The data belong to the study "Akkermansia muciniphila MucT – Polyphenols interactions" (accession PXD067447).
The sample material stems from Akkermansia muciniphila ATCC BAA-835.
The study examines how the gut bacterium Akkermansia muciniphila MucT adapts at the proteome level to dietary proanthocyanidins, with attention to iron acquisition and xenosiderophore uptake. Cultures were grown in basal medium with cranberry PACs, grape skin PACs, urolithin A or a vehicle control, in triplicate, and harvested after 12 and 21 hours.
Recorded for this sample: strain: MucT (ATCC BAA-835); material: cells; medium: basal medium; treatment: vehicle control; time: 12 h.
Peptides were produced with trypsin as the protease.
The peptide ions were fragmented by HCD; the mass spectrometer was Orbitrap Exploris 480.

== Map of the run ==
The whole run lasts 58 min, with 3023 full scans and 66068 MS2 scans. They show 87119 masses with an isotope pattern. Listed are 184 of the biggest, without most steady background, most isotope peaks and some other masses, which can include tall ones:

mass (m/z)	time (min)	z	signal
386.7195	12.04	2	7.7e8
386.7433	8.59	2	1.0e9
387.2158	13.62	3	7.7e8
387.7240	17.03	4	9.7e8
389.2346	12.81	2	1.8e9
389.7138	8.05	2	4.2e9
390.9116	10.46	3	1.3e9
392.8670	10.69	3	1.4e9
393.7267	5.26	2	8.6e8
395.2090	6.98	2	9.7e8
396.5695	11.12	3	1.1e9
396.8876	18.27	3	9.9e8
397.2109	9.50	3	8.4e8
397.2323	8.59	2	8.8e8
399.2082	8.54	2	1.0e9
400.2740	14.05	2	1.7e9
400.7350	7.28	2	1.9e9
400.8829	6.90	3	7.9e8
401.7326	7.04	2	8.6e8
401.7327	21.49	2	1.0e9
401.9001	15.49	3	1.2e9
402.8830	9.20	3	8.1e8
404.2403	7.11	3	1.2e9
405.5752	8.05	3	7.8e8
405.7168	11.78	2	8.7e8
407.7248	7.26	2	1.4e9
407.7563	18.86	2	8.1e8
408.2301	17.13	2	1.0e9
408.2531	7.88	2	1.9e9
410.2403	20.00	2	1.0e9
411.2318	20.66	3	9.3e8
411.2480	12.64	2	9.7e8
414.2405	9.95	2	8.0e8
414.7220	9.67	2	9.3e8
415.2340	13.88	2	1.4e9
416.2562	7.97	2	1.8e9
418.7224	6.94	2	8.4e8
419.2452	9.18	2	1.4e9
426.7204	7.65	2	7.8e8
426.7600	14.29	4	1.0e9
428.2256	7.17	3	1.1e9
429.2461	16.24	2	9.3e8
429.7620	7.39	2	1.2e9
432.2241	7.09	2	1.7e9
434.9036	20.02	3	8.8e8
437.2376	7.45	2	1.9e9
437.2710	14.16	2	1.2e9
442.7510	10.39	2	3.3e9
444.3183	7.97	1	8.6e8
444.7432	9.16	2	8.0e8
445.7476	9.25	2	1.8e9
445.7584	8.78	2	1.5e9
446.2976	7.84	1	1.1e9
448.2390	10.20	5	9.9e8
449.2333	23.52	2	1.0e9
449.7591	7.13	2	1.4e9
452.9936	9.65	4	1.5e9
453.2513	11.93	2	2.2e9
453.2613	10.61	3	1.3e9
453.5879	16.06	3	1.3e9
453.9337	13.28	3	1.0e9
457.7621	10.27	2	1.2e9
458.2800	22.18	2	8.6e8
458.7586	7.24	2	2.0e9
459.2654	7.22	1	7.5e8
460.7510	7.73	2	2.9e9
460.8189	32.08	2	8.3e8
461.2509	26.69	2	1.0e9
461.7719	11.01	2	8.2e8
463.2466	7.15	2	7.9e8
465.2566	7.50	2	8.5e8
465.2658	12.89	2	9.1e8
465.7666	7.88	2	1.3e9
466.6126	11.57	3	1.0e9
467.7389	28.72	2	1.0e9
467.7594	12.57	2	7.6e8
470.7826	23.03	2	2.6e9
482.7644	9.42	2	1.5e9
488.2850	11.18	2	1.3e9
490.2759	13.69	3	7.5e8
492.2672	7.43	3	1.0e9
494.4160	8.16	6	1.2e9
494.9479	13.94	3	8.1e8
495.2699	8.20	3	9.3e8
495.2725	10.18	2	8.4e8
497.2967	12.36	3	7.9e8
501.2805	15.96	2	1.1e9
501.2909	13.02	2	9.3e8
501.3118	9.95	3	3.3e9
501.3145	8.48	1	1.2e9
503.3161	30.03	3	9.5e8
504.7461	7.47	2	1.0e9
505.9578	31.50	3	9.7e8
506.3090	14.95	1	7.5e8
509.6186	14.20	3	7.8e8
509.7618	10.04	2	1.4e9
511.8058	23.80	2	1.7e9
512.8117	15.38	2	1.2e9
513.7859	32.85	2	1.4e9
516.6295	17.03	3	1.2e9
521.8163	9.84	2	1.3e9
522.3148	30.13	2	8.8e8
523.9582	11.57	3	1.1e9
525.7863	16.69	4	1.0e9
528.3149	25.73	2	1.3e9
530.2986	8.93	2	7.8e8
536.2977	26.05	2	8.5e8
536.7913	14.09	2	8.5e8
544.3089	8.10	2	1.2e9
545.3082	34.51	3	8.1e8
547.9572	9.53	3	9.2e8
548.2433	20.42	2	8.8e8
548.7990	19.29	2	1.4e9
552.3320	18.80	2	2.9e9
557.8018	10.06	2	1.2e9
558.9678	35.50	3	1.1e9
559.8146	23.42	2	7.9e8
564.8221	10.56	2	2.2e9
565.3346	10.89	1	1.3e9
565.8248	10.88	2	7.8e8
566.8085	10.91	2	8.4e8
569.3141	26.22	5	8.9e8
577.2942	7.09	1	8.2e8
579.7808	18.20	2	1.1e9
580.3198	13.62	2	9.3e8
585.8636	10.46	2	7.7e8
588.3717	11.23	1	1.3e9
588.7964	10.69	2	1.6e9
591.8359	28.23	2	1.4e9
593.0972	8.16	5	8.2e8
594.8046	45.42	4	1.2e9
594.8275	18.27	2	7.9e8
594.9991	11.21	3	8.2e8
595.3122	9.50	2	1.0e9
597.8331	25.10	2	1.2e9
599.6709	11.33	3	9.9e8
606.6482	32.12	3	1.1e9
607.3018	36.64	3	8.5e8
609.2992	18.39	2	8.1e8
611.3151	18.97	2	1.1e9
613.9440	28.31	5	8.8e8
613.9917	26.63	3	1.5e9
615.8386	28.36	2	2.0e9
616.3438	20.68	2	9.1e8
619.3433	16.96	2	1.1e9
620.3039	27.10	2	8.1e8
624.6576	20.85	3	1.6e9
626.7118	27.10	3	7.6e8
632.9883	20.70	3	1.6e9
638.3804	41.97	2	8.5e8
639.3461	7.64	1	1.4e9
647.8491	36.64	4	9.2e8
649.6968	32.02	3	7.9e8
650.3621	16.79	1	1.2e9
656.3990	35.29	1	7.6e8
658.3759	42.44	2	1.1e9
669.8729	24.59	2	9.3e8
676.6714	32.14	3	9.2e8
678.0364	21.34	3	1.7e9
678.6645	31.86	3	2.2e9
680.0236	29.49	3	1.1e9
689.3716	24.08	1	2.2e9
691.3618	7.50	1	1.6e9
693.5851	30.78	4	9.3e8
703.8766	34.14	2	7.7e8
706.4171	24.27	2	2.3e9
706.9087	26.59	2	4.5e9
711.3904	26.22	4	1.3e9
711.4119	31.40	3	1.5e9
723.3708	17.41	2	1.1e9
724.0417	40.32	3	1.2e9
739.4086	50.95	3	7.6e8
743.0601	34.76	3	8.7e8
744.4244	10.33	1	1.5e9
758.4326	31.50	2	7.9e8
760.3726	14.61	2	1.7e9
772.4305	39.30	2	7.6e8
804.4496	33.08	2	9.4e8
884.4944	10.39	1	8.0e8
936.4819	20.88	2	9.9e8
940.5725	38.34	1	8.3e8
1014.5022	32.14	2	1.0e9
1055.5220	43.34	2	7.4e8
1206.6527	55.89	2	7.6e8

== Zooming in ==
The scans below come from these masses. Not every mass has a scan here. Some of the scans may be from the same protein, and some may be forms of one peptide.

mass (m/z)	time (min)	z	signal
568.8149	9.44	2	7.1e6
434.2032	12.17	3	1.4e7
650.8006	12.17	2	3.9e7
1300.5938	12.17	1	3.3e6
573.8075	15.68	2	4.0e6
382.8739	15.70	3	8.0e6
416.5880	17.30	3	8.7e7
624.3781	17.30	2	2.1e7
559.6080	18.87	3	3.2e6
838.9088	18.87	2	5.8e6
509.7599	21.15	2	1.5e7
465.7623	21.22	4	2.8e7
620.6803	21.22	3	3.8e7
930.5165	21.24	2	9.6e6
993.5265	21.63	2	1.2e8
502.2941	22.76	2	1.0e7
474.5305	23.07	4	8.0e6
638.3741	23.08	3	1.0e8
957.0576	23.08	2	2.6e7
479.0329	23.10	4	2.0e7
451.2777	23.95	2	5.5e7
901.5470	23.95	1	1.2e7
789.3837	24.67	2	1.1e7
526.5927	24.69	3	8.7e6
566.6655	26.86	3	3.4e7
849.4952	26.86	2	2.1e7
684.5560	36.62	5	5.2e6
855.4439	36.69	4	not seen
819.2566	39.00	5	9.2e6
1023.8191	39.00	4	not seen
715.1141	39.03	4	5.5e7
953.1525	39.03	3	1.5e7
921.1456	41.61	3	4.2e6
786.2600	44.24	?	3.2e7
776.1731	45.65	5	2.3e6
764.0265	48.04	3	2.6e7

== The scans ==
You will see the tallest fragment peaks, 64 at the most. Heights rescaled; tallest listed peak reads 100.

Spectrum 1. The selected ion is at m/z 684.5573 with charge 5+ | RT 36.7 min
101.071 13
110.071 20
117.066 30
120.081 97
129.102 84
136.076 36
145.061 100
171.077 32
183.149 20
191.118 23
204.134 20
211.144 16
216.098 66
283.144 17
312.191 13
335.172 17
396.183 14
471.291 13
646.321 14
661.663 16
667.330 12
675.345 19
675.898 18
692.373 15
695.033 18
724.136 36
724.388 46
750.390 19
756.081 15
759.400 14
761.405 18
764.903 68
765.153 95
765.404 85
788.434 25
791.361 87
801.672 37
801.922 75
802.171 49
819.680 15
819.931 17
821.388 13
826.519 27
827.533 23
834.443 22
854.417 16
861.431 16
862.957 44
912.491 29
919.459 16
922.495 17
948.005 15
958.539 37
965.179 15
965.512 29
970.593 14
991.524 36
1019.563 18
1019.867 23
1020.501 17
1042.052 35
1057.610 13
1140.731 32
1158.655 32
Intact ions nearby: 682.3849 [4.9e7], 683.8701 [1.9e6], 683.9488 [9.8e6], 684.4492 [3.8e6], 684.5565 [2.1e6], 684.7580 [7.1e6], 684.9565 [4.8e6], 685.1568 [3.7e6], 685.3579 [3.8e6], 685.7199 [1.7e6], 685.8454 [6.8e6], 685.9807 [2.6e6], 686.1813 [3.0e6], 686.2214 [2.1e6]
Shortlist:
1) SGAFYQNDRAIITSAVGHLLEQKKPMTEEGK | 0.90
Annotation: 204.13 y(2), 791.36 y(7), 396.18 y(7)^2, 919.46 y(8), 834.44 y(14)^2, 862.96 y(15)^2, 912.49 y(16)^2, 948.01 y(17)^2, 991.52 y(18)^2, 1042.05 y(19)^2, 695.03 y(19)^3, 922.50 y(25)^3, 965.18 y(26)^3, 145.06 b(2), 216.10 b(3), 129.10 y(1)-H2O, 117.07 a(2), 101.07 imm. Q, 110.07 imm. H, 120.08 imm. F, 136.08 imm. Y, 965.51 y(26)^3 iso1

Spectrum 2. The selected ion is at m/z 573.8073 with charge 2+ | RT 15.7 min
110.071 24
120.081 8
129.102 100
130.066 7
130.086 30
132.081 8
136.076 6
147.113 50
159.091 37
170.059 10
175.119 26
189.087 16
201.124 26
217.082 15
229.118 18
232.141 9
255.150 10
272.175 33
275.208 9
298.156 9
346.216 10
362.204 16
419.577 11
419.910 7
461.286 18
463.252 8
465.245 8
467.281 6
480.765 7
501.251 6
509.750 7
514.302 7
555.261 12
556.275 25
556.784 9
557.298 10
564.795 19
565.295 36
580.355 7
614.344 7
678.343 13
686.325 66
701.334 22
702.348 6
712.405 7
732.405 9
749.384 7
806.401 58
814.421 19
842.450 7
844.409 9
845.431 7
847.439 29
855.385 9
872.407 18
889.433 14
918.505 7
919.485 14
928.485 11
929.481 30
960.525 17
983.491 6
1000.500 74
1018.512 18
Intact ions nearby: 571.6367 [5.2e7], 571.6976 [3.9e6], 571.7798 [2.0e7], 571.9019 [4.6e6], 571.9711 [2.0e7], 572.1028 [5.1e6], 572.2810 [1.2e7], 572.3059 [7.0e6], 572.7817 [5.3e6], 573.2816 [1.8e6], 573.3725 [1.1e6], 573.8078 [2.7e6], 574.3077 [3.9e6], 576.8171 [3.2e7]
Shortlist:
1) WIDRDWKK | 0.99
Annotation: 147.11 y(1), 275.21 y(2), 461.29 y(3), 847.44 y(6), 960.53 y(7), 480.77 y(7)^2, 686.33 b(5), 872.41 b(6), 1000.50 b(7), 129.10 y(1)-H2O, 130.09 y(1)-NH3, 855.39 b(6)-NH3, 272.18 a(2), 844.41 a(6), 564.80 parent-H2O^2, 565.30 parent-NH3^2, 201.12 internal ID-CO, 229.12 internal ID, 159.09 imm. W

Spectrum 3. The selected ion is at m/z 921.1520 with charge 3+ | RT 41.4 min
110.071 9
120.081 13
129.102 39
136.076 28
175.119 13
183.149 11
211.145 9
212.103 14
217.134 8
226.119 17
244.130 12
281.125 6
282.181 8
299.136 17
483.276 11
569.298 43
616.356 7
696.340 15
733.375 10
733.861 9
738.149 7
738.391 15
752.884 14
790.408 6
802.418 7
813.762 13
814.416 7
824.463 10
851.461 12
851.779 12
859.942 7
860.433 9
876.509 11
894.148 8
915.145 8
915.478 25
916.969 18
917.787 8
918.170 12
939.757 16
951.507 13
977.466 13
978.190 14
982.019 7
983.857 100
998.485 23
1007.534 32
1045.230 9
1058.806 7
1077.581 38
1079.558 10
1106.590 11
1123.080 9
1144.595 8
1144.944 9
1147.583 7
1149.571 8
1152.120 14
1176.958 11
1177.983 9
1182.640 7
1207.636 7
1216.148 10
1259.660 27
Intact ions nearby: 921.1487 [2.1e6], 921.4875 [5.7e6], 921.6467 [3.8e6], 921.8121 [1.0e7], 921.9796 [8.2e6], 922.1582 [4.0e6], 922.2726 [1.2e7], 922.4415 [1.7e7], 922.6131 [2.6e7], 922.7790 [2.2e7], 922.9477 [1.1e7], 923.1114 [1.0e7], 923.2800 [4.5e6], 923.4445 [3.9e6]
Shortlist:
1) DKSGAFYQNDRAIITSAVGHLLEQK | 0.90
Annotation: 824.46 y(7), 1182.64 y(11), 1152.12 y(20)^2, 1216.15 y(22)^2, 1259.66 y(23)^2, 244.13 b(2), 733.86 b(13)^2, 790.41 b(14)^2, 1123.08 b(21)^2, 129.10 y(1)-H2O, 1207.64 y(22)-NH3^2, 226.12 b(2)-H2O, 915.15 parent-H2O^3, 915.48 parent-NH3^3, 110.07 imm. H, 120.08 imm. F, 136.08 imm. Y

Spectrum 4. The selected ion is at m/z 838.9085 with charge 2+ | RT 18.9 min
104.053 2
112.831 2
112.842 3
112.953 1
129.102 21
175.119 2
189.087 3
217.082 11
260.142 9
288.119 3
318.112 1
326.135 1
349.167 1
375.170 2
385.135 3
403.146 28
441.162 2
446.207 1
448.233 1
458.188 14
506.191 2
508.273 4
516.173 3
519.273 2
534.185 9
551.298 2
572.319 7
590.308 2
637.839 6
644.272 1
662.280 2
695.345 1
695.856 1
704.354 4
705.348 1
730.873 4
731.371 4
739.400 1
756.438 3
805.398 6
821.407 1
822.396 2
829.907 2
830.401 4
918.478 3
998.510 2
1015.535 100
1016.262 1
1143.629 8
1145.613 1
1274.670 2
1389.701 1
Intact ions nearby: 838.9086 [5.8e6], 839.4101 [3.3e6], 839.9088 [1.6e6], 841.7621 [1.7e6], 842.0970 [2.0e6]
Shortlist:
1) SEADMKPLTNAAVC[Propionamide]R | 0.90
Annotation: 175.12 y(1), 349.17 y(2), 448.23 y(3), 519.27 y(4), 590.31 y(5), 704.35 y(6), 805.40 y(7), 918.48 y(8), 1015.54 y(9), 508.27 y(9)^2, 1143.63 y(10), 572.32 y(10)^2, 1274.67 y(11), 637.84 y(11)^2, 1389.70 y(12), 695.35 y(12)^2, 730.87 y(13)^2, 217.08 b(2), 288.12 b(3), 403.15 b(4), 534.19 b(5), 662.28 b(6), 998.51 y(9)-NH3, 385.14 b(4)-H2O, 516.17 b(5)-H2O, 644.27 b(6)-H2O, 189.09 a(2), 506.19 a(5), 829.91 parent-H2O^2, 830.40 parent-NH3^2, 260.14 internal MK, 318.11 internal ADM, 375.17 internal DMK, 446.21 internal ADMK, 104.05 imm. M, 731.37 y(13)^2 iso1

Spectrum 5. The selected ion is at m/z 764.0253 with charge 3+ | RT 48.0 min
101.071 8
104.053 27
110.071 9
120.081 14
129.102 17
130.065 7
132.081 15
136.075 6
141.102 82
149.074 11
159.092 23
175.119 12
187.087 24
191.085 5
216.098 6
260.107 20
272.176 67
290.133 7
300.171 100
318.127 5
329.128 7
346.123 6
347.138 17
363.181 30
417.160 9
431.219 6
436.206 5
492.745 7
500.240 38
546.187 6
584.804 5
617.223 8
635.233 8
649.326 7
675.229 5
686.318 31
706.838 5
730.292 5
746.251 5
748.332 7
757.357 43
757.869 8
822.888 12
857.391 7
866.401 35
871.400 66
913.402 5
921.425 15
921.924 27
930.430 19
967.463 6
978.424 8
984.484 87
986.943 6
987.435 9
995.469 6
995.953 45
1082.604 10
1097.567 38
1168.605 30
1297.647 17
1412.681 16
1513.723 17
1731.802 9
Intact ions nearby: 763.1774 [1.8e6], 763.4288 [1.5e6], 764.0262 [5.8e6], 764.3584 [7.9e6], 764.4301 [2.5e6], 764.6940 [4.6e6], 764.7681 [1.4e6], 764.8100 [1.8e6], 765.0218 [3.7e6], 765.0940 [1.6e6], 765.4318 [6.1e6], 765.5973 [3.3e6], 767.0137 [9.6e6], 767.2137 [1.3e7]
Shortlist:
1) LWMQSMTDEAILNAWHGMR | 0.99
Annotation: 175.12 y(1), 363.18 y(3), 500.24 y(4), 686.32 y(5), 757.36 y(6), 871.40 y(7), 436.21 y(7)^2, 984.48 y(8), 492.75 y(8)^2, 1097.57 y(9), 1168.61 y(10), 584.80 y(10)^2, 1297.65 y(11), 649.33 y(11)^2, 1412.68 y(12), 706.84 y(12)^2, 1513.72 y(13), 822.89 y(14)^2, 1731.80 y(15), 866.40 y(15)^2, 930.43 y(16)^2, 995.95 y(17)^2, 300.17 b(2), 967.46 y(8)-NH3, 857.39 y(15)-H2O^2, 921.43 y(16)-H2O^2, 921.92 y(16)-NH3^2, 986.94 y(17)-H2O^2, 987.44 y(17)-NH3^2, 272.18 a(2), 216.10 internal QS, 260.11 internal MQ, 290.13 internal WM-CO, 318.13 internal WM, 329.13 internal MQS-H2O, 346.12 internal TDE, 347.14 internal MQS, 417.16 internal TDEA, 101.07 imm. Q, 104.05 imm. M, 110.07 imm. H, 159.09 imm. W

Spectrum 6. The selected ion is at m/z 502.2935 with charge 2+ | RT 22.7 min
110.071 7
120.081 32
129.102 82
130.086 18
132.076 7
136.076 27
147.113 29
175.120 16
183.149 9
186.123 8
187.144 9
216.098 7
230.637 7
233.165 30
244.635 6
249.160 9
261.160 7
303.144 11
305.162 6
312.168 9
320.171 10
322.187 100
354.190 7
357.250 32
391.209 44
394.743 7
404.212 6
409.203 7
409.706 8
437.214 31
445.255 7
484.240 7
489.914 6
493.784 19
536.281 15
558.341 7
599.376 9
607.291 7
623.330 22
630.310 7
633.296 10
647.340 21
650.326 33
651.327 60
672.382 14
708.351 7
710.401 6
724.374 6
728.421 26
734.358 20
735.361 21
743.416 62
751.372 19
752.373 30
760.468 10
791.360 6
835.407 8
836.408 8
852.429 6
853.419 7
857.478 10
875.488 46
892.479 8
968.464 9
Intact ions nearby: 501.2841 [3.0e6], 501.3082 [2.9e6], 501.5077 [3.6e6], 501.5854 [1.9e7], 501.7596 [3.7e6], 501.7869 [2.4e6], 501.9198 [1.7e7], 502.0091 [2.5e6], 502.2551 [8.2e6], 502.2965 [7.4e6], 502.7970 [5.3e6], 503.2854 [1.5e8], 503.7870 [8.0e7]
Shortlist:
1) KFELEPIK | 0.99
Annotation: 147.11 y(1), 357.25 y(3), 599.38 y(5), 728.42 y(6), 875.49 y(7), 647.34 b(5), 857.48 b(7), 129.10 y(1)-H2O, 130.09 y(1)-NH3, 630.31 b(5)-NH3, 493.78 parent-NH3^2, 120.08 imm. F
Likely also present: YRAPYTTNVDFR, 3+, precursor 501.58. Ions: 175.12 y(1), 320.17 b(2), 322.19 y(2), 391.21 b(3), 437.21 y(3), 536.28 y(4), 650.33 y(5), 651.33 b(5), 751.37 y(6), 752.37 b(6), 853.42 b(7)

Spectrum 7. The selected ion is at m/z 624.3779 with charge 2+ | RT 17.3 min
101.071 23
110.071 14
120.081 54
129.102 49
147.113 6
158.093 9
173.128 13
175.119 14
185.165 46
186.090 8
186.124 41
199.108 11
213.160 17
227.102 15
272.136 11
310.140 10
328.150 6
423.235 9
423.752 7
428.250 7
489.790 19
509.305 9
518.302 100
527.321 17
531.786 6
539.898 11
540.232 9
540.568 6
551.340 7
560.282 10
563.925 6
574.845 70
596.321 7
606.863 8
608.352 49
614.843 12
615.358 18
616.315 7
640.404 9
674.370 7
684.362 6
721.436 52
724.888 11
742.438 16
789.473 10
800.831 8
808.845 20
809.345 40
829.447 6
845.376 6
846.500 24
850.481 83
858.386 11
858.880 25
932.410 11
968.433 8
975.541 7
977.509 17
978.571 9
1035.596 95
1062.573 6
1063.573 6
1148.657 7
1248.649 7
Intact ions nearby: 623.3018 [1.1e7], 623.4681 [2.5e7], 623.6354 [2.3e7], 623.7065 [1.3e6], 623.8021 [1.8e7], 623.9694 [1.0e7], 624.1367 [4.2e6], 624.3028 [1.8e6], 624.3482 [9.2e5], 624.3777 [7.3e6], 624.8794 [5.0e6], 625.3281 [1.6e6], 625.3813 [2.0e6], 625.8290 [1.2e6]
Shortlist:
1) VLGKELGKFTR | 0.99
Annotation: 175.12 y(1), 423.24 y(3), 608.35 y(5), 721.44 y(6), 850.48 y(7), 978.57 y(8), 489.79 y(8)^2, 1035.60 y(9), 518.30 y(9)^2, 574.85 y(10)^2, 213.16 b(2), 527.32 b(5), 640.40 b(6), 158.09 y(1)-NH3, 509.31 b(5)-H2O, 185.17 a(2), 186.12 internal GK, 428.25 internal LGKE, 120.08 imm. F

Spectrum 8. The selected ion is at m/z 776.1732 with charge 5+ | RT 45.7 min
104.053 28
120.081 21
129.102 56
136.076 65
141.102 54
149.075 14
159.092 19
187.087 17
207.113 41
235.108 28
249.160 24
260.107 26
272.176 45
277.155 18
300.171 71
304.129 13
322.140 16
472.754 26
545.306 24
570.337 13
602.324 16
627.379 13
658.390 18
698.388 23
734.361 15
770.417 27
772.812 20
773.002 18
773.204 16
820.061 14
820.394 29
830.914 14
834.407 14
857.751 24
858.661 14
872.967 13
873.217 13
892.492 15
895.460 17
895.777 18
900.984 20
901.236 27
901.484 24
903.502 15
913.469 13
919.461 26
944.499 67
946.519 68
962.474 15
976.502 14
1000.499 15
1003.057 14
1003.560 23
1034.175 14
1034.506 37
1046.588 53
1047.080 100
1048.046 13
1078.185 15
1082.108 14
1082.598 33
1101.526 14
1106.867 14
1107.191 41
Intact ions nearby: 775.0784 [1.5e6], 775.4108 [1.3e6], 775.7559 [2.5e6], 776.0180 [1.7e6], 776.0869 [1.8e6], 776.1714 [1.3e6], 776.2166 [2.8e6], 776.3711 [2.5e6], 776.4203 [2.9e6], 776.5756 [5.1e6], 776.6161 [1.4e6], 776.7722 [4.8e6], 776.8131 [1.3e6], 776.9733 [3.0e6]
Shortlist:
1) LWMQSMTDEAILNAWHGMRSEADMKPLTNAAVCR | 0.90
Annotation: 734.36 y(7), 944.50 y(9), 472.75 y(9)^2, 602.32 y(11)^2, 820.06 y(22)^3, 857.75 y(23)^3, 895.46 y(24)^3, 1000.50 y(27)^3, 1034.18 y(28)^3, 1106.87 y(30)^3, 300.17 b(2), 272.18 a(2), 104.05 imm. M, 159.09 imm. W, 820.39 y(22)^3 iso1, 1034.51 y(28)^3 iso1

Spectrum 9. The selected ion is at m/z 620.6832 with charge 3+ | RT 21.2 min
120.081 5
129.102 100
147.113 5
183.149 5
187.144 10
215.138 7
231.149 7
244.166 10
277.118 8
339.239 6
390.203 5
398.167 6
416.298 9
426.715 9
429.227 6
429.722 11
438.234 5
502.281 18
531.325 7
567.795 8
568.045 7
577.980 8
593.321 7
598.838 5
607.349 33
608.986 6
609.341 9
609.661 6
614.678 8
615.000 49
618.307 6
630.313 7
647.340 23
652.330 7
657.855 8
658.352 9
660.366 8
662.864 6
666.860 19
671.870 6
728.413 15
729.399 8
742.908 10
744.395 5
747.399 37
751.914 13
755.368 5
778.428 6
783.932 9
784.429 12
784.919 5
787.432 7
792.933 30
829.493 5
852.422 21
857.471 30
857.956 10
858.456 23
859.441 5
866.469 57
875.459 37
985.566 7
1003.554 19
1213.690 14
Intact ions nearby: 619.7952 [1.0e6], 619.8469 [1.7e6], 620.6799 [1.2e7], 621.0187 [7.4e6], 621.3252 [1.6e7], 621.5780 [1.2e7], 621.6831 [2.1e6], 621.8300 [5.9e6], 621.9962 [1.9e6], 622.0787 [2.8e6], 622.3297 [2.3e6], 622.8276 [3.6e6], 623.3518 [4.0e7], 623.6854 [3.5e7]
Compared with scan 6, the neutral mass is about 856.46 Da heavier. Recurring here: scan 6's b(5), b(7) and y(1). Moved by the same mass: scan 6's y(3) to 1213.69 (y(10) here).
Shortlist:
1) KFELEPIKQSEDRLK | 0.99
Annotation: 147.11 y(1), 416.30 y(3), 531.33 y(4), 660.37 y(5), 747.40 y(6), 875.46 y(7), 438.23 y(7)^2, 1003.55 y(8), 502.28 y(8)^2, 1213.69 y(10), 607.35 y(10)^2, 671.87 y(11)^2, 728.41 y(12)^2, 792.93 y(13)^2, 866.47 y(14)^2, 577.98 y(14)^3, 647.34 b(5), 744.40 b(6), 857.47 b(7), 985.57 b(8), 129.10 y(1)-H2O, 429.23 y(7)-H2O^2, 429.72 y(7)-NH3^2, 598.84 y(10)-NH3^2, 662.86 y(11)-H2O^2, 783.93 y(13)-H2O^2, 857.96 y(14)-NH3^2, 630.31 b(5)-NH3, 614.68 parent-H2O^3, 615.00 parent-NH3^3, 277.12 internal FE, 339.24 internal PIK, 390.20 internal FEL, 120.08 imm. F, 784.43 y(13)-H2O^2 iso1

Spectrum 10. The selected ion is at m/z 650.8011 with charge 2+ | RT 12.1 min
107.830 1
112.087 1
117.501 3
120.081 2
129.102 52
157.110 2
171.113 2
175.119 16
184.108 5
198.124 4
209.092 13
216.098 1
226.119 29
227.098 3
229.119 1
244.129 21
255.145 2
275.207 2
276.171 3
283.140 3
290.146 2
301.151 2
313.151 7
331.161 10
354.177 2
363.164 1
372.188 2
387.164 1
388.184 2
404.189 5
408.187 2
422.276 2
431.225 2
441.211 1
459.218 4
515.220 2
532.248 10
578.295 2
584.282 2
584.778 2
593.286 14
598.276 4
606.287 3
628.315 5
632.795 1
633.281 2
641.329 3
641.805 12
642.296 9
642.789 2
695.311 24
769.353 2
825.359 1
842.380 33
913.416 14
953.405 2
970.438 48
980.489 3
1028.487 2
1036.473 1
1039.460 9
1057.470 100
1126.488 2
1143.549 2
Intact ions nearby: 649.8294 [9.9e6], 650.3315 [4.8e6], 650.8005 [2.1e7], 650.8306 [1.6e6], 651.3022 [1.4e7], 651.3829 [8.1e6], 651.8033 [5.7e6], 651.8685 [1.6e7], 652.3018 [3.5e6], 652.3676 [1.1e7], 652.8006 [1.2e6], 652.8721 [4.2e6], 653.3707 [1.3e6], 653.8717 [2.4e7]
Shortlist:
1) DKSGAFYQNDR | 0.99
Annotation: 175.12 y(1), 290.15 y(2), 404.19 y(3), 532.25 y(4), 695.31 y(5), 842.38 y(6), 913.42 y(7), 970.44 y(8), 1057.47 y(9), 593.29 y(10)^2, 244.13 b(2), 331.16 b(3), 388.18 b(4), 459.22 b(5), 606.29 b(6), 769.35 b(7), 1126.49 b(10), 157.11 y(1)-H2O, 387.16 y(3)-NH3, 515.22 y(4)-NH3, 825.36 y(6)-NH3, 953.41 y(8)-NH3, 1039.46 y(9)-H2O, 584.28 y(10)-H2O^2, 584.78 y(10)-NH3^2, 226.12 b(2)-H2O, 313.15 b(3)-H2O, 441.21 b(5)-H2O, 431.23 a(5), 578.30 a(6), 216.10 internal SGA, 363.16 internal SGAF, 112.09 imm. R-NH3, 120.08 imm. F

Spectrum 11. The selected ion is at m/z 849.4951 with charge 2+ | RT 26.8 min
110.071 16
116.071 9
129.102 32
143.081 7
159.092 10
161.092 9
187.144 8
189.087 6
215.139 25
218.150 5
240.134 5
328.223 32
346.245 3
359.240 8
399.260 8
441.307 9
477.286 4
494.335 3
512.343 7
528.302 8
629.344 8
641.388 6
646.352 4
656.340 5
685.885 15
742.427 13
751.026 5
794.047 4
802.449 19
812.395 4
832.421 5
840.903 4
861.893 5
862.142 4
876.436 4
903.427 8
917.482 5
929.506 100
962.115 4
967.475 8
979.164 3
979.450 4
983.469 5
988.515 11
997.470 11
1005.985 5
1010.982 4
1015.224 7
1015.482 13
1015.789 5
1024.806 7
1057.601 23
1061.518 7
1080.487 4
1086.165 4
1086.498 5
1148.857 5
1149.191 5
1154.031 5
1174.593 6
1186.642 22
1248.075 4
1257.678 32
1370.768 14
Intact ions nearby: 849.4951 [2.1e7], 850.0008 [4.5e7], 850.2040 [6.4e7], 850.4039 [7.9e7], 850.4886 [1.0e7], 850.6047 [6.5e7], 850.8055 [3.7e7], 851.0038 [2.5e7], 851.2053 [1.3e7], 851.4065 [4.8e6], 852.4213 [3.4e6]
Shortlist:
1) TLIIAEKPSVATDLAR | 0.99
Annotation: 359.24 y(3), 646.35 y(6), 929.51 y(9), 1057.60 y(10), 1186.64 y(11), 1257.68 y(12), 629.34 y(12)^2, 1370.77 y(13), 685.89 y(13)^2, 742.43 y(14)^2, 215.14 b(2), 328.22 b(3), 441.31 b(4), 512.34 b(5), 641.39 b(6), 477.29 b(9)^2, 494.34 b(5)-H2O, 187.14 a(2)

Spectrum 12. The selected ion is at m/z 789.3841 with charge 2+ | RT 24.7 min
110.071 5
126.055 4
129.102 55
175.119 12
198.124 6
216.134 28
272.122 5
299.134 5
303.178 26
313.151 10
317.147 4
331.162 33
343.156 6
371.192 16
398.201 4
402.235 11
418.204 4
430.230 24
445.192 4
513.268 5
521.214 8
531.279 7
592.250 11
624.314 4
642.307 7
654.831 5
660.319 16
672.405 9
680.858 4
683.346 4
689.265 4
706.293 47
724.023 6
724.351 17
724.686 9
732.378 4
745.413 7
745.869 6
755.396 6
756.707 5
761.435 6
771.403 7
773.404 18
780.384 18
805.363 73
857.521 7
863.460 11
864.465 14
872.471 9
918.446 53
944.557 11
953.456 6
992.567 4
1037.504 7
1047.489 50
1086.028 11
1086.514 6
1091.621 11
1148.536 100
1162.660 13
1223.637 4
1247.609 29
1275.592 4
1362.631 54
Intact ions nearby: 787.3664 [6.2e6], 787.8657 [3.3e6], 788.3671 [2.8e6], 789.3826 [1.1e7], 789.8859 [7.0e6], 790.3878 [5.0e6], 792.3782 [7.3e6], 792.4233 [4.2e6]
Shortlist:
1) SKDVTEIVNACDAGR | 0.99
Annotation: 175.12 y(1), 303.18 y(3), 418.20 y(4), 521.21 y(5), 592.25 y(6), 706.29 y(7), 805.36 y(8), 918.45 y(9), 1047.49 y(10), 1148.54 y(11), 1247.61 y(12), 1362.63 y(13), 745.87 y(14)^2, 216.13 b(2), 331.16 b(3), 430.23 b(4), 531.28 b(5), 660.32 b(6), 773.40 b(7), 872.47 b(8), 1275.59 b(12), 689.27 y(7)-NH3, 198.12 b(2)-H2O, 313.15 b(3)-H2O, 513.27 b(5)-H2O, 642.31 b(6)-H2O, 755.40 b(7)-H2O, 402.24 a(4), 745.41 a(7), 780.38 parent-H2O^2, 445.19 internal DVTE

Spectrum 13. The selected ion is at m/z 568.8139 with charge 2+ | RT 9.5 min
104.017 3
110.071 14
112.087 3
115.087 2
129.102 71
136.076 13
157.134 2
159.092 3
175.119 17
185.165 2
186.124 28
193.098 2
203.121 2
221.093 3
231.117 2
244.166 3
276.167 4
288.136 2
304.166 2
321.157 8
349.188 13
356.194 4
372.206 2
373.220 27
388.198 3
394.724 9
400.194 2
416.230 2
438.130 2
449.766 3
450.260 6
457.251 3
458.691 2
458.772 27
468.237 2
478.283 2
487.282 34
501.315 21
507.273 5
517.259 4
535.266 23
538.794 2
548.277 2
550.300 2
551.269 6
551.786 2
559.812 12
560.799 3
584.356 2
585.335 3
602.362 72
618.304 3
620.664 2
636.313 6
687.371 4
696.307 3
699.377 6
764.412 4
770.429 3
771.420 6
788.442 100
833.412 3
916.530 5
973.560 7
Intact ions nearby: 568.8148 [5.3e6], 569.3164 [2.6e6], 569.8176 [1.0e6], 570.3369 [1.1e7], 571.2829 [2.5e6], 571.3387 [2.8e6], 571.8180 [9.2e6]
Shortlist:
1) YGKWTKPTR | 0.99
Annotation: 175.12 y(1), 276.17 y(2), 373.22 y(3), 501.32 y(4), 602.36 y(5), 788.44 y(6), 394.72 y(6)^2, 916.53 y(7), 458.77 y(7)^2, 973.56 y(8), 487.28 y(8)^2, 221.09 b(2), 349.19 b(3), 535.27 b(4), 636.31 b(5), 764.41 b(6), 356.19 y(3)-NH3, 584.36 y(5)-H2O, 585.34 y(5)-NH3, 770.43 y(6)-H2O, 771.42 y(6)-NH3, 449.77 y(7)-H2O^2, 450.26 y(7)-NH3^2, 517.26 b(4)-H2O, 618.30 b(5)-H2O, 193.10 a(2), 507.27 a(4), 559.81 parent-H2O^2, 186.12 internal GK, 288.14 internal WT, 416.23 internal KWT, 112.09 imm. R-NH3, 136.08 imm. Y, 159.09 imm. W

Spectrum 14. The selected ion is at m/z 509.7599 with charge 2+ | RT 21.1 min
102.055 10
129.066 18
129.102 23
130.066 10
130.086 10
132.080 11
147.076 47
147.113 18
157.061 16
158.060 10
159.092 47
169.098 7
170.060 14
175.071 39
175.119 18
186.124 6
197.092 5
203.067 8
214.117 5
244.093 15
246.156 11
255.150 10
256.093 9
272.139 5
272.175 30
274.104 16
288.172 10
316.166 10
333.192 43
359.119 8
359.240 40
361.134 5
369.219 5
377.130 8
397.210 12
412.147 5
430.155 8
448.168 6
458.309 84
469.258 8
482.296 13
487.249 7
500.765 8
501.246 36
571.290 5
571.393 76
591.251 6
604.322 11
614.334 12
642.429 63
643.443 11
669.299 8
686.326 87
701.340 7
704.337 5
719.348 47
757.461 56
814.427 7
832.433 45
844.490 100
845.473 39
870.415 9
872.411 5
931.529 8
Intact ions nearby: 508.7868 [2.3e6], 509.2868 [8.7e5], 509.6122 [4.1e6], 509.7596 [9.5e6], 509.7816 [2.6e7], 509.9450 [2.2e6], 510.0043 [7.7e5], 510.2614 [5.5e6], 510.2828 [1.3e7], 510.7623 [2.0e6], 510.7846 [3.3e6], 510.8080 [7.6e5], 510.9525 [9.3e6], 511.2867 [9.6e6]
Compared with scan 2, the neutral mass is about 128.09 Da lighter. Recurring here: scan 2's b(5), b(6) and y(1). Moved by the same mass: that scan's y(3) to 333.19 (y(2) here), y(6) to 719.35 (y(5) here), y(7) to 832.43 (y(6) here).
Shortlist:
1) WIDRDWK | 0.99
Annotation: 147.11 y(1), 333.19 y(2), 604.32 y(4), 719.35 y(5), 832.43 y(6), 686.33 b(5), 872.41 b(6), 129.10 y(1)-H2O, 130.09 y(1)-NH3, 316.17 y(2)-NH3, 701.34 y(5)-H2O, 814.43 y(6)-H2O, 669.30 b(5)-NH3, 272.18 a(2), 501.25 parent-NH3^2, 159.09 imm. W
Likely also present: SSSDALVLAR, 2+, precursor 509.78. Ions: 175.07 b(2), 175.12 y(1), 246.16 y(2), 359.24 y(3), 377.13 b(4), 448.17 b(5), 458.31 y(4), 571.39 y(5), 642.43 y(6), 757.46 y(7), 844.49 y(8)

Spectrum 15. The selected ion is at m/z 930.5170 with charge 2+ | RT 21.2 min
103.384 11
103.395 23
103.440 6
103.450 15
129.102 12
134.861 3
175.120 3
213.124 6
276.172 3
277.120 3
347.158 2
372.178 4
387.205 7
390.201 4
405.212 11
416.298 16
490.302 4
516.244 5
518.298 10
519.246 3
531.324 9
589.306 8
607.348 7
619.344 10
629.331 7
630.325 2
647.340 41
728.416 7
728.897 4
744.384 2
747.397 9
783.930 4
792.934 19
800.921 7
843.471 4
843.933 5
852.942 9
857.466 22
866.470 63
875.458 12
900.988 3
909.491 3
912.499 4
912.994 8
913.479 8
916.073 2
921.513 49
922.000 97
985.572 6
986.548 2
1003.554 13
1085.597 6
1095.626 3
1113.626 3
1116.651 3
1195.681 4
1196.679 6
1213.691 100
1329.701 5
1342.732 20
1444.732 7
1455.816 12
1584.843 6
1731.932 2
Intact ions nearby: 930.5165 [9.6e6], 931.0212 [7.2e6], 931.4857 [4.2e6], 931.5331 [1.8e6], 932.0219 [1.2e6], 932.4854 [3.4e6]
The same neutral mass as scan 9, at another charge and at about the same time. Recurring here: that scan's y(6), y(7), y(8), y(10), y(10)^2, y(12)^2, y(13)^2 and y(14)^2.
Shortlist:
1) KFELEPIKQSEDRLK | 0.99
Annotation: 416.30 y(3), 531.32 y(4), 747.40 y(6), 875.46 y(7), 1003.55 y(8), 1116.65 y(9), 1213.69 y(10), 607.35 y(10)^2, 1342.73 y(11), 1455.82 y(12), 728.42 y(12)^2, 1584.84 y(13), 792.93 y(13)^2, 1731.93 y(14), 866.47 y(14)^2, 276.17 b(2), 405.21 b(3), 518.30 b(4), 647.34 b(5), 744.38 b(6), 857.47 b(7), 985.57 b(8), 1113.63 b(9), 1329.70 b(11), 1444.73 b(12), 800.92 b(13)^2, 129.10 y(1)-H2O, 1195.68 y(10)-H2O, 783.93 y(13)-H2O^2, 387.21 b(3)-H2O, 629.33 b(5)-H2O, 1095.63 b(9)-H2O, 490.30 a(4), 619.34 a(5), 921.51 parent-H2O^2, 922.00 parent-NH3^2, 277.12 internal FE, 372.18 internal ELE, 390.20 internal FEL, 519.25 internal FELE

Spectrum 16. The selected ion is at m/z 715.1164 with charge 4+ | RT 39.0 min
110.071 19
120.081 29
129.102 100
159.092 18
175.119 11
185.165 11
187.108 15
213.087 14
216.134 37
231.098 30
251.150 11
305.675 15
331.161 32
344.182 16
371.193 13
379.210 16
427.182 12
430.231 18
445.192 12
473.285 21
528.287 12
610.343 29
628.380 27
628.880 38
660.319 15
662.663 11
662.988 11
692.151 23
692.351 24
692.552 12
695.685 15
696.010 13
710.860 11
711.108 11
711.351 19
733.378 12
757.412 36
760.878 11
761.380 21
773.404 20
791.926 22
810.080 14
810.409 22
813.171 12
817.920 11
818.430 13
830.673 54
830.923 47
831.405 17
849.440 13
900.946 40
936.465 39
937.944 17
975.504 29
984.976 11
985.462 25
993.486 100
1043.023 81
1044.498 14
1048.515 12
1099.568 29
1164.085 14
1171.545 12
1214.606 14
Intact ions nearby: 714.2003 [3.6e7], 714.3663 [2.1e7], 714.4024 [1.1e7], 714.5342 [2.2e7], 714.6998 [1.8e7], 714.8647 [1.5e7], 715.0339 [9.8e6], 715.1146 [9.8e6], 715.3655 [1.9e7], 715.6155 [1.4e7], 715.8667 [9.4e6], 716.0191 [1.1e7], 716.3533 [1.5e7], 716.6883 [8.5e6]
Relative to scan 12, the neutral mass is about 1279.68 Da heavier. The peaks in common include that scan's b(2), b(3), b(4), b(6), b(7) and y(1).
Shortlist:
1) SKDVTEIVNACDAGREGELIFHNLAR | 0.99
Annotation: 175.12 y(1), 473.29 y(4), 610.34 y(5), 305.68 y(5)^2, 757.41 y(6), 379.21 y(6)^2, 791.93 y(14)^2, 528.29 y(14)^3, 849.44 y(15)^2, 900.95 y(16)^2, 936.47 y(17)^2, 993.49 y(18)^2, 662.66 y(18)^3, 1043.02 y(19)^2, 695.69 y(19)^3, 1099.57 y(20)^2, 733.38 y(20)^3, 1164.09 y(21)^2, 1214.61 y(22)^2, 810.08 y(22)^3, 216.13 b(2), 331.16 b(3), 430.23 b(4), 660.32 b(6), 773.40 b(7), 984.98 y(18)-NH3^2, 985.46 b(19)-H2O^2, 710.86 parent-NH3^4, 213.09 internal TE-H2O, 231.10 internal TE, 344.18 internal TEI, 445.19 internal DVTE, 110.07 imm. H, 120.08 imm. F, 711.11 parent-NH3^4 iso1, 810.41 y(22)^3 iso1

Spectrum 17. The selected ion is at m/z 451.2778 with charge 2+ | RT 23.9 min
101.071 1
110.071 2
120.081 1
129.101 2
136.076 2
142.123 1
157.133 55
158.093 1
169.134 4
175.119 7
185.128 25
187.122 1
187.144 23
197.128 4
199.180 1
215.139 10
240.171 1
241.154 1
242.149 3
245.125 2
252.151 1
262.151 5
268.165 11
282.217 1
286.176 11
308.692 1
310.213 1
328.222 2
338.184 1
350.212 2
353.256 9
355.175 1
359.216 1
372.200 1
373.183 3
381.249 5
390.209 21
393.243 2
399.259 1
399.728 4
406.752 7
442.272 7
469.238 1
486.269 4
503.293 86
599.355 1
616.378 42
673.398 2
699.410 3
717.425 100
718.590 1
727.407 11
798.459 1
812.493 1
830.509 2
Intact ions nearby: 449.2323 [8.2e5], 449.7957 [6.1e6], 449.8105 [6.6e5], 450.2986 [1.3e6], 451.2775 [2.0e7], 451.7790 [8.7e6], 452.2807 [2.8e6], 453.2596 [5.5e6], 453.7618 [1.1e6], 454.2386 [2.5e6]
Shortlist:
1) ALTILQSR | 0.99
Annotation: 175.12 y(1), 262.15 y(2), 390.21 y(3), 503.29 y(4), 252.15 y(4)^2, 616.38 y(5), 308.69 y(5)^2, 717.43 y(6), 359.22 y(6)^2, 830.51 y(7), 185.13 b(2), 286.18 b(3), 399.26 b(4), 158.09 y(1)-NH3, 245.13 y(2)-NH3, 372.20 y(3)-H2O, 373.18 y(3)-NH3, 486.27 y(4)-NH3, 599.36 y(5)-NH3, 699.41 y(6)-H2O, 350.21 y(6)-H2O^2, 812.49 y(7)-H2O, 406.75 y(7)-H2O^2, 268.17 b(3)-H2O, 381.25 b(4)-H2O, 157.13 a(2), 442.27 parent-H2O^2, 187.14 internal LT-CO, 197.13 internal LT-H2O, 215.14 internal LT, 242.15 internal LQ, 310.21 internal LTI-H2O, 328.22 internal LTI, 101.07 imm. Q

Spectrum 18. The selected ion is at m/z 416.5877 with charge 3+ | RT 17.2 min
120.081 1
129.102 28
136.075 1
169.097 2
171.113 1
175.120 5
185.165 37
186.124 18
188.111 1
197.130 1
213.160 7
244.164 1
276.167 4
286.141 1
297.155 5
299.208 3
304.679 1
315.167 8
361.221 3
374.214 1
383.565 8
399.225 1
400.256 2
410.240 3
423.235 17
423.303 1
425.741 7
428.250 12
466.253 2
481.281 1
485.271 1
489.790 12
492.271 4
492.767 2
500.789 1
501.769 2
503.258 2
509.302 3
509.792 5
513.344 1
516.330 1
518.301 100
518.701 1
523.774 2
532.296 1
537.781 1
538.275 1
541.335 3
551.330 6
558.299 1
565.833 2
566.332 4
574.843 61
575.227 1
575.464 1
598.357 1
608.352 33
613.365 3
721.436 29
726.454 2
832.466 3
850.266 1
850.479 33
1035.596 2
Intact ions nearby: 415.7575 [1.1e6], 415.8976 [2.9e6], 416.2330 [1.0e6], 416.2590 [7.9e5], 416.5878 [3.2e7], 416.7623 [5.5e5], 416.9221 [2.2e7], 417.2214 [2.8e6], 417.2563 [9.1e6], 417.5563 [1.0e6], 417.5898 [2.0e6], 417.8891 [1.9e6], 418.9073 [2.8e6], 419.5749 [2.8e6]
Same neutral mass as scan 7, in a different charge state and at about the same time. The peaks in common include that scan's y(3), y(5), y(6), y(7), y(8)^2, y(9), y(9)^2 and y(10)^2.
Shortlist:
1) VLGKELGKFTR | 0.99
Annotation: 175.12 y(1), 276.17 y(2), 423.24 y(3), 551.33 y(4), 608.35 y(5), 304.68 y(5)^2, 721.44 y(6), 361.22 y(6)^2, 850.48 y(7), 425.74 y(7)^2, 489.79 y(8)^2, 1035.60 y(9), 518.30 y(9)^2, 574.84 y(10)^2, 383.57 y(10)^3, 213.16 b(2), 832.47 y(7)-H2O, 481.28 y(8)-NH3^2, 509.79 y(9)-NH3^2, 565.83 y(10)-H2O^2, 566.33 y(10)-NH3^2, 185.17 a(2), 171.11 internal LG, 186.12 internal GK, 297.16 internal GKE-H2O, 299.21 internal LGK, 315.17 internal GKE, 428.25 internal LGKE, 120.08 imm. F

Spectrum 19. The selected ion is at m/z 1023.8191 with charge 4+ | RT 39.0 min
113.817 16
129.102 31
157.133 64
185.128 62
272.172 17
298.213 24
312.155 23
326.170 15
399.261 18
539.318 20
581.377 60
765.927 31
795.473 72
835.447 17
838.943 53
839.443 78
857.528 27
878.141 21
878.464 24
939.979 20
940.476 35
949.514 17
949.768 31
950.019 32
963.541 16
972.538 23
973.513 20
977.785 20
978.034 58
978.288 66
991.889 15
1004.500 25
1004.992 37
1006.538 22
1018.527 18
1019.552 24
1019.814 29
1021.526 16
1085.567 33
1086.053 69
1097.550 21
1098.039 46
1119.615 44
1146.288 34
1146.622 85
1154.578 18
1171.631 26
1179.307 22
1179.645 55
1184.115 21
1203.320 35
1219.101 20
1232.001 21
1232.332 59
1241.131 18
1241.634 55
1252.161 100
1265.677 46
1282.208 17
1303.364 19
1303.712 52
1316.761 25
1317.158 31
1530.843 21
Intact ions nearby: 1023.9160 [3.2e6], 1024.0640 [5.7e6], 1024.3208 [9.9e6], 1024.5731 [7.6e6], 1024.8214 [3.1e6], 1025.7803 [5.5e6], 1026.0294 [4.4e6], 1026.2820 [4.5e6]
Shortlist:
1) AIITSAVGHLLEQKKPMTEEGKSLPWKFDYLPVIPR | 0.90
Annotation: 272.17 y(2), 581.38 y(5), 857.53 y(7), 1119.62 y(9), 1530.84 y(12), 765.93 y(12)^2, 1252.16 y(21)^2, 1146.29 y(29)^3, 1179.31 y(30)^3, 1232.00 y(32)^3, 1265.68 y(33)^3, 949.51 y(33)^4, 1303.36 y(34)^3, 977.79 y(34)^4, 185.13 b(2), 298.21 b(3), 399.26 b(4), 795.47 b(15)^2, 991.89 b(27)^3, 950.02 y(16)-NH3^2, 539.32 b(6)-H2O, 157.13 a(2), 1019.55 parent-NH3^4, 949.77 y(33)^4 iso1, 978.03 y(34)^4 iso1, 978.29 y(34)^4 iso2, 1146.62 y(29)^3 iso1, 1179.65 y(30)^3 iso1, 1232.33 y(32)^3 iso1

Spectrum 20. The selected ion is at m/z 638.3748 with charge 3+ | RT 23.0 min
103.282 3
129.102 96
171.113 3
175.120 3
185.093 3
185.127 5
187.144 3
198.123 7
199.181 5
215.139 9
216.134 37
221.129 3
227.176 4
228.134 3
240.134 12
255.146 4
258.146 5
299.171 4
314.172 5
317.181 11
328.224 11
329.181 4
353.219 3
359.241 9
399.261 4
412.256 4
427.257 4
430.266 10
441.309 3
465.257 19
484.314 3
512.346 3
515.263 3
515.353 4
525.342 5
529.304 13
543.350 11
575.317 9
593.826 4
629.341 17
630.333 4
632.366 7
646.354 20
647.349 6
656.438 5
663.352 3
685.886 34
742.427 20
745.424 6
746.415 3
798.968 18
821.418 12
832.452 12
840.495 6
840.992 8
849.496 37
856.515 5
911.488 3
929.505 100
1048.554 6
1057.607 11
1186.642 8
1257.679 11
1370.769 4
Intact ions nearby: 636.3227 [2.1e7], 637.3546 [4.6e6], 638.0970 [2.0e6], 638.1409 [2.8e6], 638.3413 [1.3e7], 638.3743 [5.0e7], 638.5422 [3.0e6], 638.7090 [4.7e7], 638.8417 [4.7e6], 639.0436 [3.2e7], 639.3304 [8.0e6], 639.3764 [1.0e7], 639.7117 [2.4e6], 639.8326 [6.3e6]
Relative to scan 11, this peptide measures about 215.13 Da heavier. The peaks in common include that scan's y(9), y(10), y(11), y(12), y(12)^2, y(13), y(13)^2 and y(14)^2. Shifted by that mass: scan 11's b(2) to 430.27 (b(4) here), b(3) to 543.35 (b(5) here), b(4) to 656.44 (b(6) here), b(6) to 856.52 (b(8) here).
Shortlist:
1) SKTLIIAEKPSVATDLAR | 0.99
Annotation: 175.12 y(1), 359.24 y(3), 575.32 y(5), 646.35 y(6), 745.42 y(7), 832.45 y(8), 929.51 y(9), 465.26 y(9)^2, 1057.61 y(10), 529.30 y(10)^2, 1186.64 y(11), 593.83 y(11)^2, 1257.68 y(12), 629.34 y(12)^2, 1370.77 y(13), 685.89 y(13)^2, 742.43 y(14)^2, 798.97 y(15)^2, 849.50 y(16)^2, 216.13 b(2), 317.18 b(3), 430.27 b(4), 543.35 b(5), 656.44 b(6), 856.52 b(8), 911.49 y(9)-H2O, 840.50 y(16)-H2O^2, 198.12 b(2)-H2O, 299.17 b(3)-H2O, 412.26 b(4)-H2O, 525.34 b(5)-H2O, 515.35 a(5), 632.37 parent-H2O^3, 171.11 internal VA, 185.09 internal PS, 185.13 internal IA, 187.14 internal TL-CO, 199.18 internal LI-CO, 215.14 internal TL, 227.18 internal LI, 240.13 internal EK-H2O, 258.15 internal EK, 314.17 internal IAE, 328.22 internal TLI, 329.18 internal AEK, 427.26 internal IIAE, 441.31 internal TLII, 840.99 y(16)-H2O^2 iso1

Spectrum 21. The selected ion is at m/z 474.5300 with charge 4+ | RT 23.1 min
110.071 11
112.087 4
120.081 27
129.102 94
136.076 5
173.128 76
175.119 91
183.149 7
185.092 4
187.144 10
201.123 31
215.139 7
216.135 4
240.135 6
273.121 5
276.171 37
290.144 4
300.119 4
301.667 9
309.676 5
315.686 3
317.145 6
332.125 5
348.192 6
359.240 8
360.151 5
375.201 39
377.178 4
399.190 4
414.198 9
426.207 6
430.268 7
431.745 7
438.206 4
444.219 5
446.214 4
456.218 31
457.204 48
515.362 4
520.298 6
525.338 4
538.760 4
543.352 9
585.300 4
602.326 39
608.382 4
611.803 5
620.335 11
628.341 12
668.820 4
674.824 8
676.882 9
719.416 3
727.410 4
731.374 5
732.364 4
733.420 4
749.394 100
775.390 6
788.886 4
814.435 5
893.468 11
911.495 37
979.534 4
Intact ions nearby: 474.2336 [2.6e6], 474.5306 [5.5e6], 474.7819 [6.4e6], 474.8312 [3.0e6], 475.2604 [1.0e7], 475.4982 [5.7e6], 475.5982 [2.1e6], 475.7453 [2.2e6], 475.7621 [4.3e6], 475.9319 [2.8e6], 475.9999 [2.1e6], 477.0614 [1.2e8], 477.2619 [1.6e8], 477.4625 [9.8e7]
Compared with scan 20, this peptide measures about 18.01 Da lighter. Recurring here: scan 20's b(2), b(4), b(5), y(1) and y(3). Shifted by that mass, divided by the ion's charge: scan 20's y(6) to 628.34, y(7) to 727.41, y(8) to 814.44, y(9) to 911.50, y(10)^2 to 520.30.
Shortlist:
1) SKTLIIAEKPSVAT[Dehydrated]DLAR | 0.65
2) SKTLIIAEKPSVATD[Dehydrated]LAR | 0.20
The fragments leave the site open.
Annotation for the leading candidate: 175.12 y(1), 359.24 y(3), 628.34 y(6), 727.41 y(7), 814.44 y(8), 911.50 y(9), 520.30 y(10)^2, 620.34 y(12)^2, 676.88 y(13)^2, 733.42 y(14)^2, 216.14 b(2), 430.27 b(4), 543.35 b(5), 525.34 b(5)-H2O, 112.09 imm. R-NH3

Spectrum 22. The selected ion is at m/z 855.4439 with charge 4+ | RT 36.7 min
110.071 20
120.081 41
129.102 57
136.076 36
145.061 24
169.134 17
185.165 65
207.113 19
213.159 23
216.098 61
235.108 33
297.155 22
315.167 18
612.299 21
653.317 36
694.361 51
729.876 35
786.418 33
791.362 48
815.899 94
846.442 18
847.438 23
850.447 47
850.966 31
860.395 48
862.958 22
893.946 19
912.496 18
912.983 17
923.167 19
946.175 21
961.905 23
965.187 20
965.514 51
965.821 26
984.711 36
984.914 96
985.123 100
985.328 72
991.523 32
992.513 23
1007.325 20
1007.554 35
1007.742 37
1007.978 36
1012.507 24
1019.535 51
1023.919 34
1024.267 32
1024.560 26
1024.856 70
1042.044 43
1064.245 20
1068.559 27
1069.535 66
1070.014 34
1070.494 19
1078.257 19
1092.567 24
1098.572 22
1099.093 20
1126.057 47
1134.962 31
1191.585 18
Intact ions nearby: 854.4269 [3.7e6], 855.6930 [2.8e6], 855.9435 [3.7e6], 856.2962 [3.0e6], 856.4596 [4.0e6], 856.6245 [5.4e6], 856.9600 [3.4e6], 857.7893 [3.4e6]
Same neutral mass as scan 1, at another charge and at about the same time. Recurring here: that scan's b(2), b(3), y(7), y(15)^2, y(16)^2, y(18)^2, y(19)^2 and y(26)^3.
Shortlist:
1) SGAFYQNDRAIITSAVGHLLEQKKPMTEEGK | 0.90
Annotation: 791.36 y(7), 862.96 y(15)^2, 912.50 y(16)^2, 991.52 y(18)^2, 1042.04 y(19)^2, 965.19 y(26)^3, 1019.54 y(27)^3, 1068.56 y(28)^3, 145.06 b(2), 216.10 b(3), 612.30 b(11)^2, 129.10 y(1)-H2O, 315.17 y(3)-H2O, 992.51 b(19)-H2O^2, 110.07 imm. H, 120.08 imm. F, 136.08 imm. Y, 965.51 y(26)^3 iso1

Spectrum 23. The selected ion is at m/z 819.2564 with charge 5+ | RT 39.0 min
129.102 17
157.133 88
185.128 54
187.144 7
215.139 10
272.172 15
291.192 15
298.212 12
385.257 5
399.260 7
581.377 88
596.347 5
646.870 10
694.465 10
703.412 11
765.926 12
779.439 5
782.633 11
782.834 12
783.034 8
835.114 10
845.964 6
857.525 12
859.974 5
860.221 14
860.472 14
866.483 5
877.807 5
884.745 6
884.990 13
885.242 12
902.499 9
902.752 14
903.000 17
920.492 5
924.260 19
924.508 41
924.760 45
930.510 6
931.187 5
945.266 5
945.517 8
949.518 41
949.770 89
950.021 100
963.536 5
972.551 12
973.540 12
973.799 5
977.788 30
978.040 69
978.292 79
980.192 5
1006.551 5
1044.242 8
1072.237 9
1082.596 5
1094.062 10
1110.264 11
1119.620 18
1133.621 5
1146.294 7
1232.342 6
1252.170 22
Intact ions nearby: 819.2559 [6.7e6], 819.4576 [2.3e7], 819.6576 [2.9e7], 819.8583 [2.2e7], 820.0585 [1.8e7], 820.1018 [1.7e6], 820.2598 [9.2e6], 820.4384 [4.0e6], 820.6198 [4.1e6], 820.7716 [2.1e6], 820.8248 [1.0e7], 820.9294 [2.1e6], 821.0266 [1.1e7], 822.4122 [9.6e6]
The same neutral mass as scan 19, at another charge and at about the same time. Recurring here: that scan's b(3), b(4), y(2), y(5), y(7), y(9), y(12)^2 and y(29)^3.
Shortlist:
1) AIITSAVGHLLEQKKPMTEEGKSLPWKFDYLPVIPR | 0.90
Annotation: 272.17 y(2), 385.26 y(3), 581.38 y(5), 291.19 y(5)^2, 694.47 y(6), 857.53 y(7), 972.55 y(8), 1119.62 y(9), 765.93 y(12)^2, 835.11 y(21)^3, 877.81 y(22)^3, 1146.29 y(29)^3, 185.13 b(2), 298.21 b(3), 399.26 b(4), 157.13 a(2), 187.14 internal IT-CO, 215.14 internal IT

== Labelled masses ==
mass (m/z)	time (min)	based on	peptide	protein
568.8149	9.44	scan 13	YGKWTKPTR	DNA topoisomerase (B2UQJ6)
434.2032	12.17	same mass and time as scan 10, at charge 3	DKSGAFYQNDR	DNA topoisomerase (B2UQJ6)
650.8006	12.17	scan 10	DKSGAFYQNDR	DNA topoisomerase (B2UQJ6)
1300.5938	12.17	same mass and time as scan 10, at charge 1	DKSGAFYQNDR	DNA topoisomerase (B2UQJ6)
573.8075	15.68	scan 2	WIDRDWKK	DNA topoisomerase (B2UQJ6)
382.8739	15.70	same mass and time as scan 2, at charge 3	WIDRDWKK	DNA topoisomerase (B2UQJ6)
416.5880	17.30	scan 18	VLGKELGKFTR	DNA topoisomerase (B2UQJ6)
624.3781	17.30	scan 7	VLGKELGKFTR	DNA topoisomerase (B2UQJ6)
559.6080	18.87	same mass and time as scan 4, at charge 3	SEADMKPLTNAAVC[Propionamide]R	DNA topoisomerase (B2UQJ6)
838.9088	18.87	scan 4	SEADMKPLTNAAVC[Propionamide]R	DNA topoisomerase (B2UQJ6)
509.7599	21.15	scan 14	WIDRDWK	DNA topoisomerase (B2UQJ6)
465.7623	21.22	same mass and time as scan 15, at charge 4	KFELEPIKQSEDRLK	DNA topoisomerase (B2UQJ6)
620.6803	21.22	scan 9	KFELEPIKQSEDRLK	DNA topoisomerase (B2UQJ6)
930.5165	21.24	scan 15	KFELEPIKQSEDRLK	DNA topoisomerase (B2UQJ6)
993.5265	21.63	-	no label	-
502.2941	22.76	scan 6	KFELEPIK	DNA topoisomerase (B2UQJ6)
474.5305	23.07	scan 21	SKTLIIAEKPSVAT[Dehydrated]DLAR (site uncertain)	DNA topoisomerase (B2UQJ6)
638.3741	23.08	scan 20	SKTLIIAEKPSVATDLAR	DNA topoisomerase (B2UQJ6)
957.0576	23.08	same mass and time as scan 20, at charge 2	SKTLIIAEKPSVATDLAR	DNA topoisomerase (B2UQJ6)
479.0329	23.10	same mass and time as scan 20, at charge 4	SKTLIIAEKPSVATDLAR	DNA topoisomerase (B2UQJ6)
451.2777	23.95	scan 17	ALTILQSR	DNA topoisomerase (B2UQJ6)
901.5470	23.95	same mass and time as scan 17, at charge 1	ALTILQSR	DNA topoisomerase (B2UQJ6)
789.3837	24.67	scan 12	SKDVTEIVNACDAGR	DNA topoisomerase (B2UQJ6)
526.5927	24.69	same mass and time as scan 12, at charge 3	SKDVTEIVNACDAGR	DNA topoisomerase (B2UQJ6)
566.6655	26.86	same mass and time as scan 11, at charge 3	TLIIAEKPSVATDLAR	DNA topoisomerase (B2UQJ6)
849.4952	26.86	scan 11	TLIIAEKPSVATDLAR	DNA topoisomerase (B2UQJ6)
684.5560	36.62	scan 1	SGAFYQNDRAIITSAVGHLLEQKKPMTEEGK	DNA topoisomerase (B2UQJ6)
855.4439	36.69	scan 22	SGAFYQNDRAIITSAVGHLLEQKKPMTEEGK	DNA topoisomerase (B2UQJ6)
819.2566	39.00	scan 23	AIITSAVGHLLEQKKPMTEEGKSLPWKFDYLPVIPR	DNA topoisomerase (B2UQJ6)
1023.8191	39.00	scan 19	AIITSAVGHLLEQKKPMTEEGKSLPWKFDYLPVIPR	DNA topoisomerase (B2UQJ6)
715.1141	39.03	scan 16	SKDVTEIVNACDAGREGELIFHNLAR	DNA topoisomerase (B2UQJ6)
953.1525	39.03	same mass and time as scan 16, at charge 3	SKDVTEIVNACDAGREGELIFHNLAR	DNA topoisomerase (B2UQJ6)
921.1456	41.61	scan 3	DKSGAFYQNDRAIITSAVGHLLEQK	DNA topoisomerase (B2UQJ6)
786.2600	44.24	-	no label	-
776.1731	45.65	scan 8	LWMQSMTDEAILNAWHGMRSEADMKPLTNAAVCR	DNA topoisomerase (B2UQJ6)
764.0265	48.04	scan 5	LWMQSMTDEAILNAWHGMR	DNA topoisomerase (B2UQJ6)

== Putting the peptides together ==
- Scans 1, 2, 3, 4, 5, 6, 7, 8, 9, 10, 11, 12, 13, 14, 15, 16, 17, 18, 19, 20, 21, 22 and 23: 18 peptides of DNA topoisomerase (Amuc_0898, B2UQJ6). These scans cover residues 2-92, 100-134, 136-169, 183-190 and 242-249 of its 869 residues.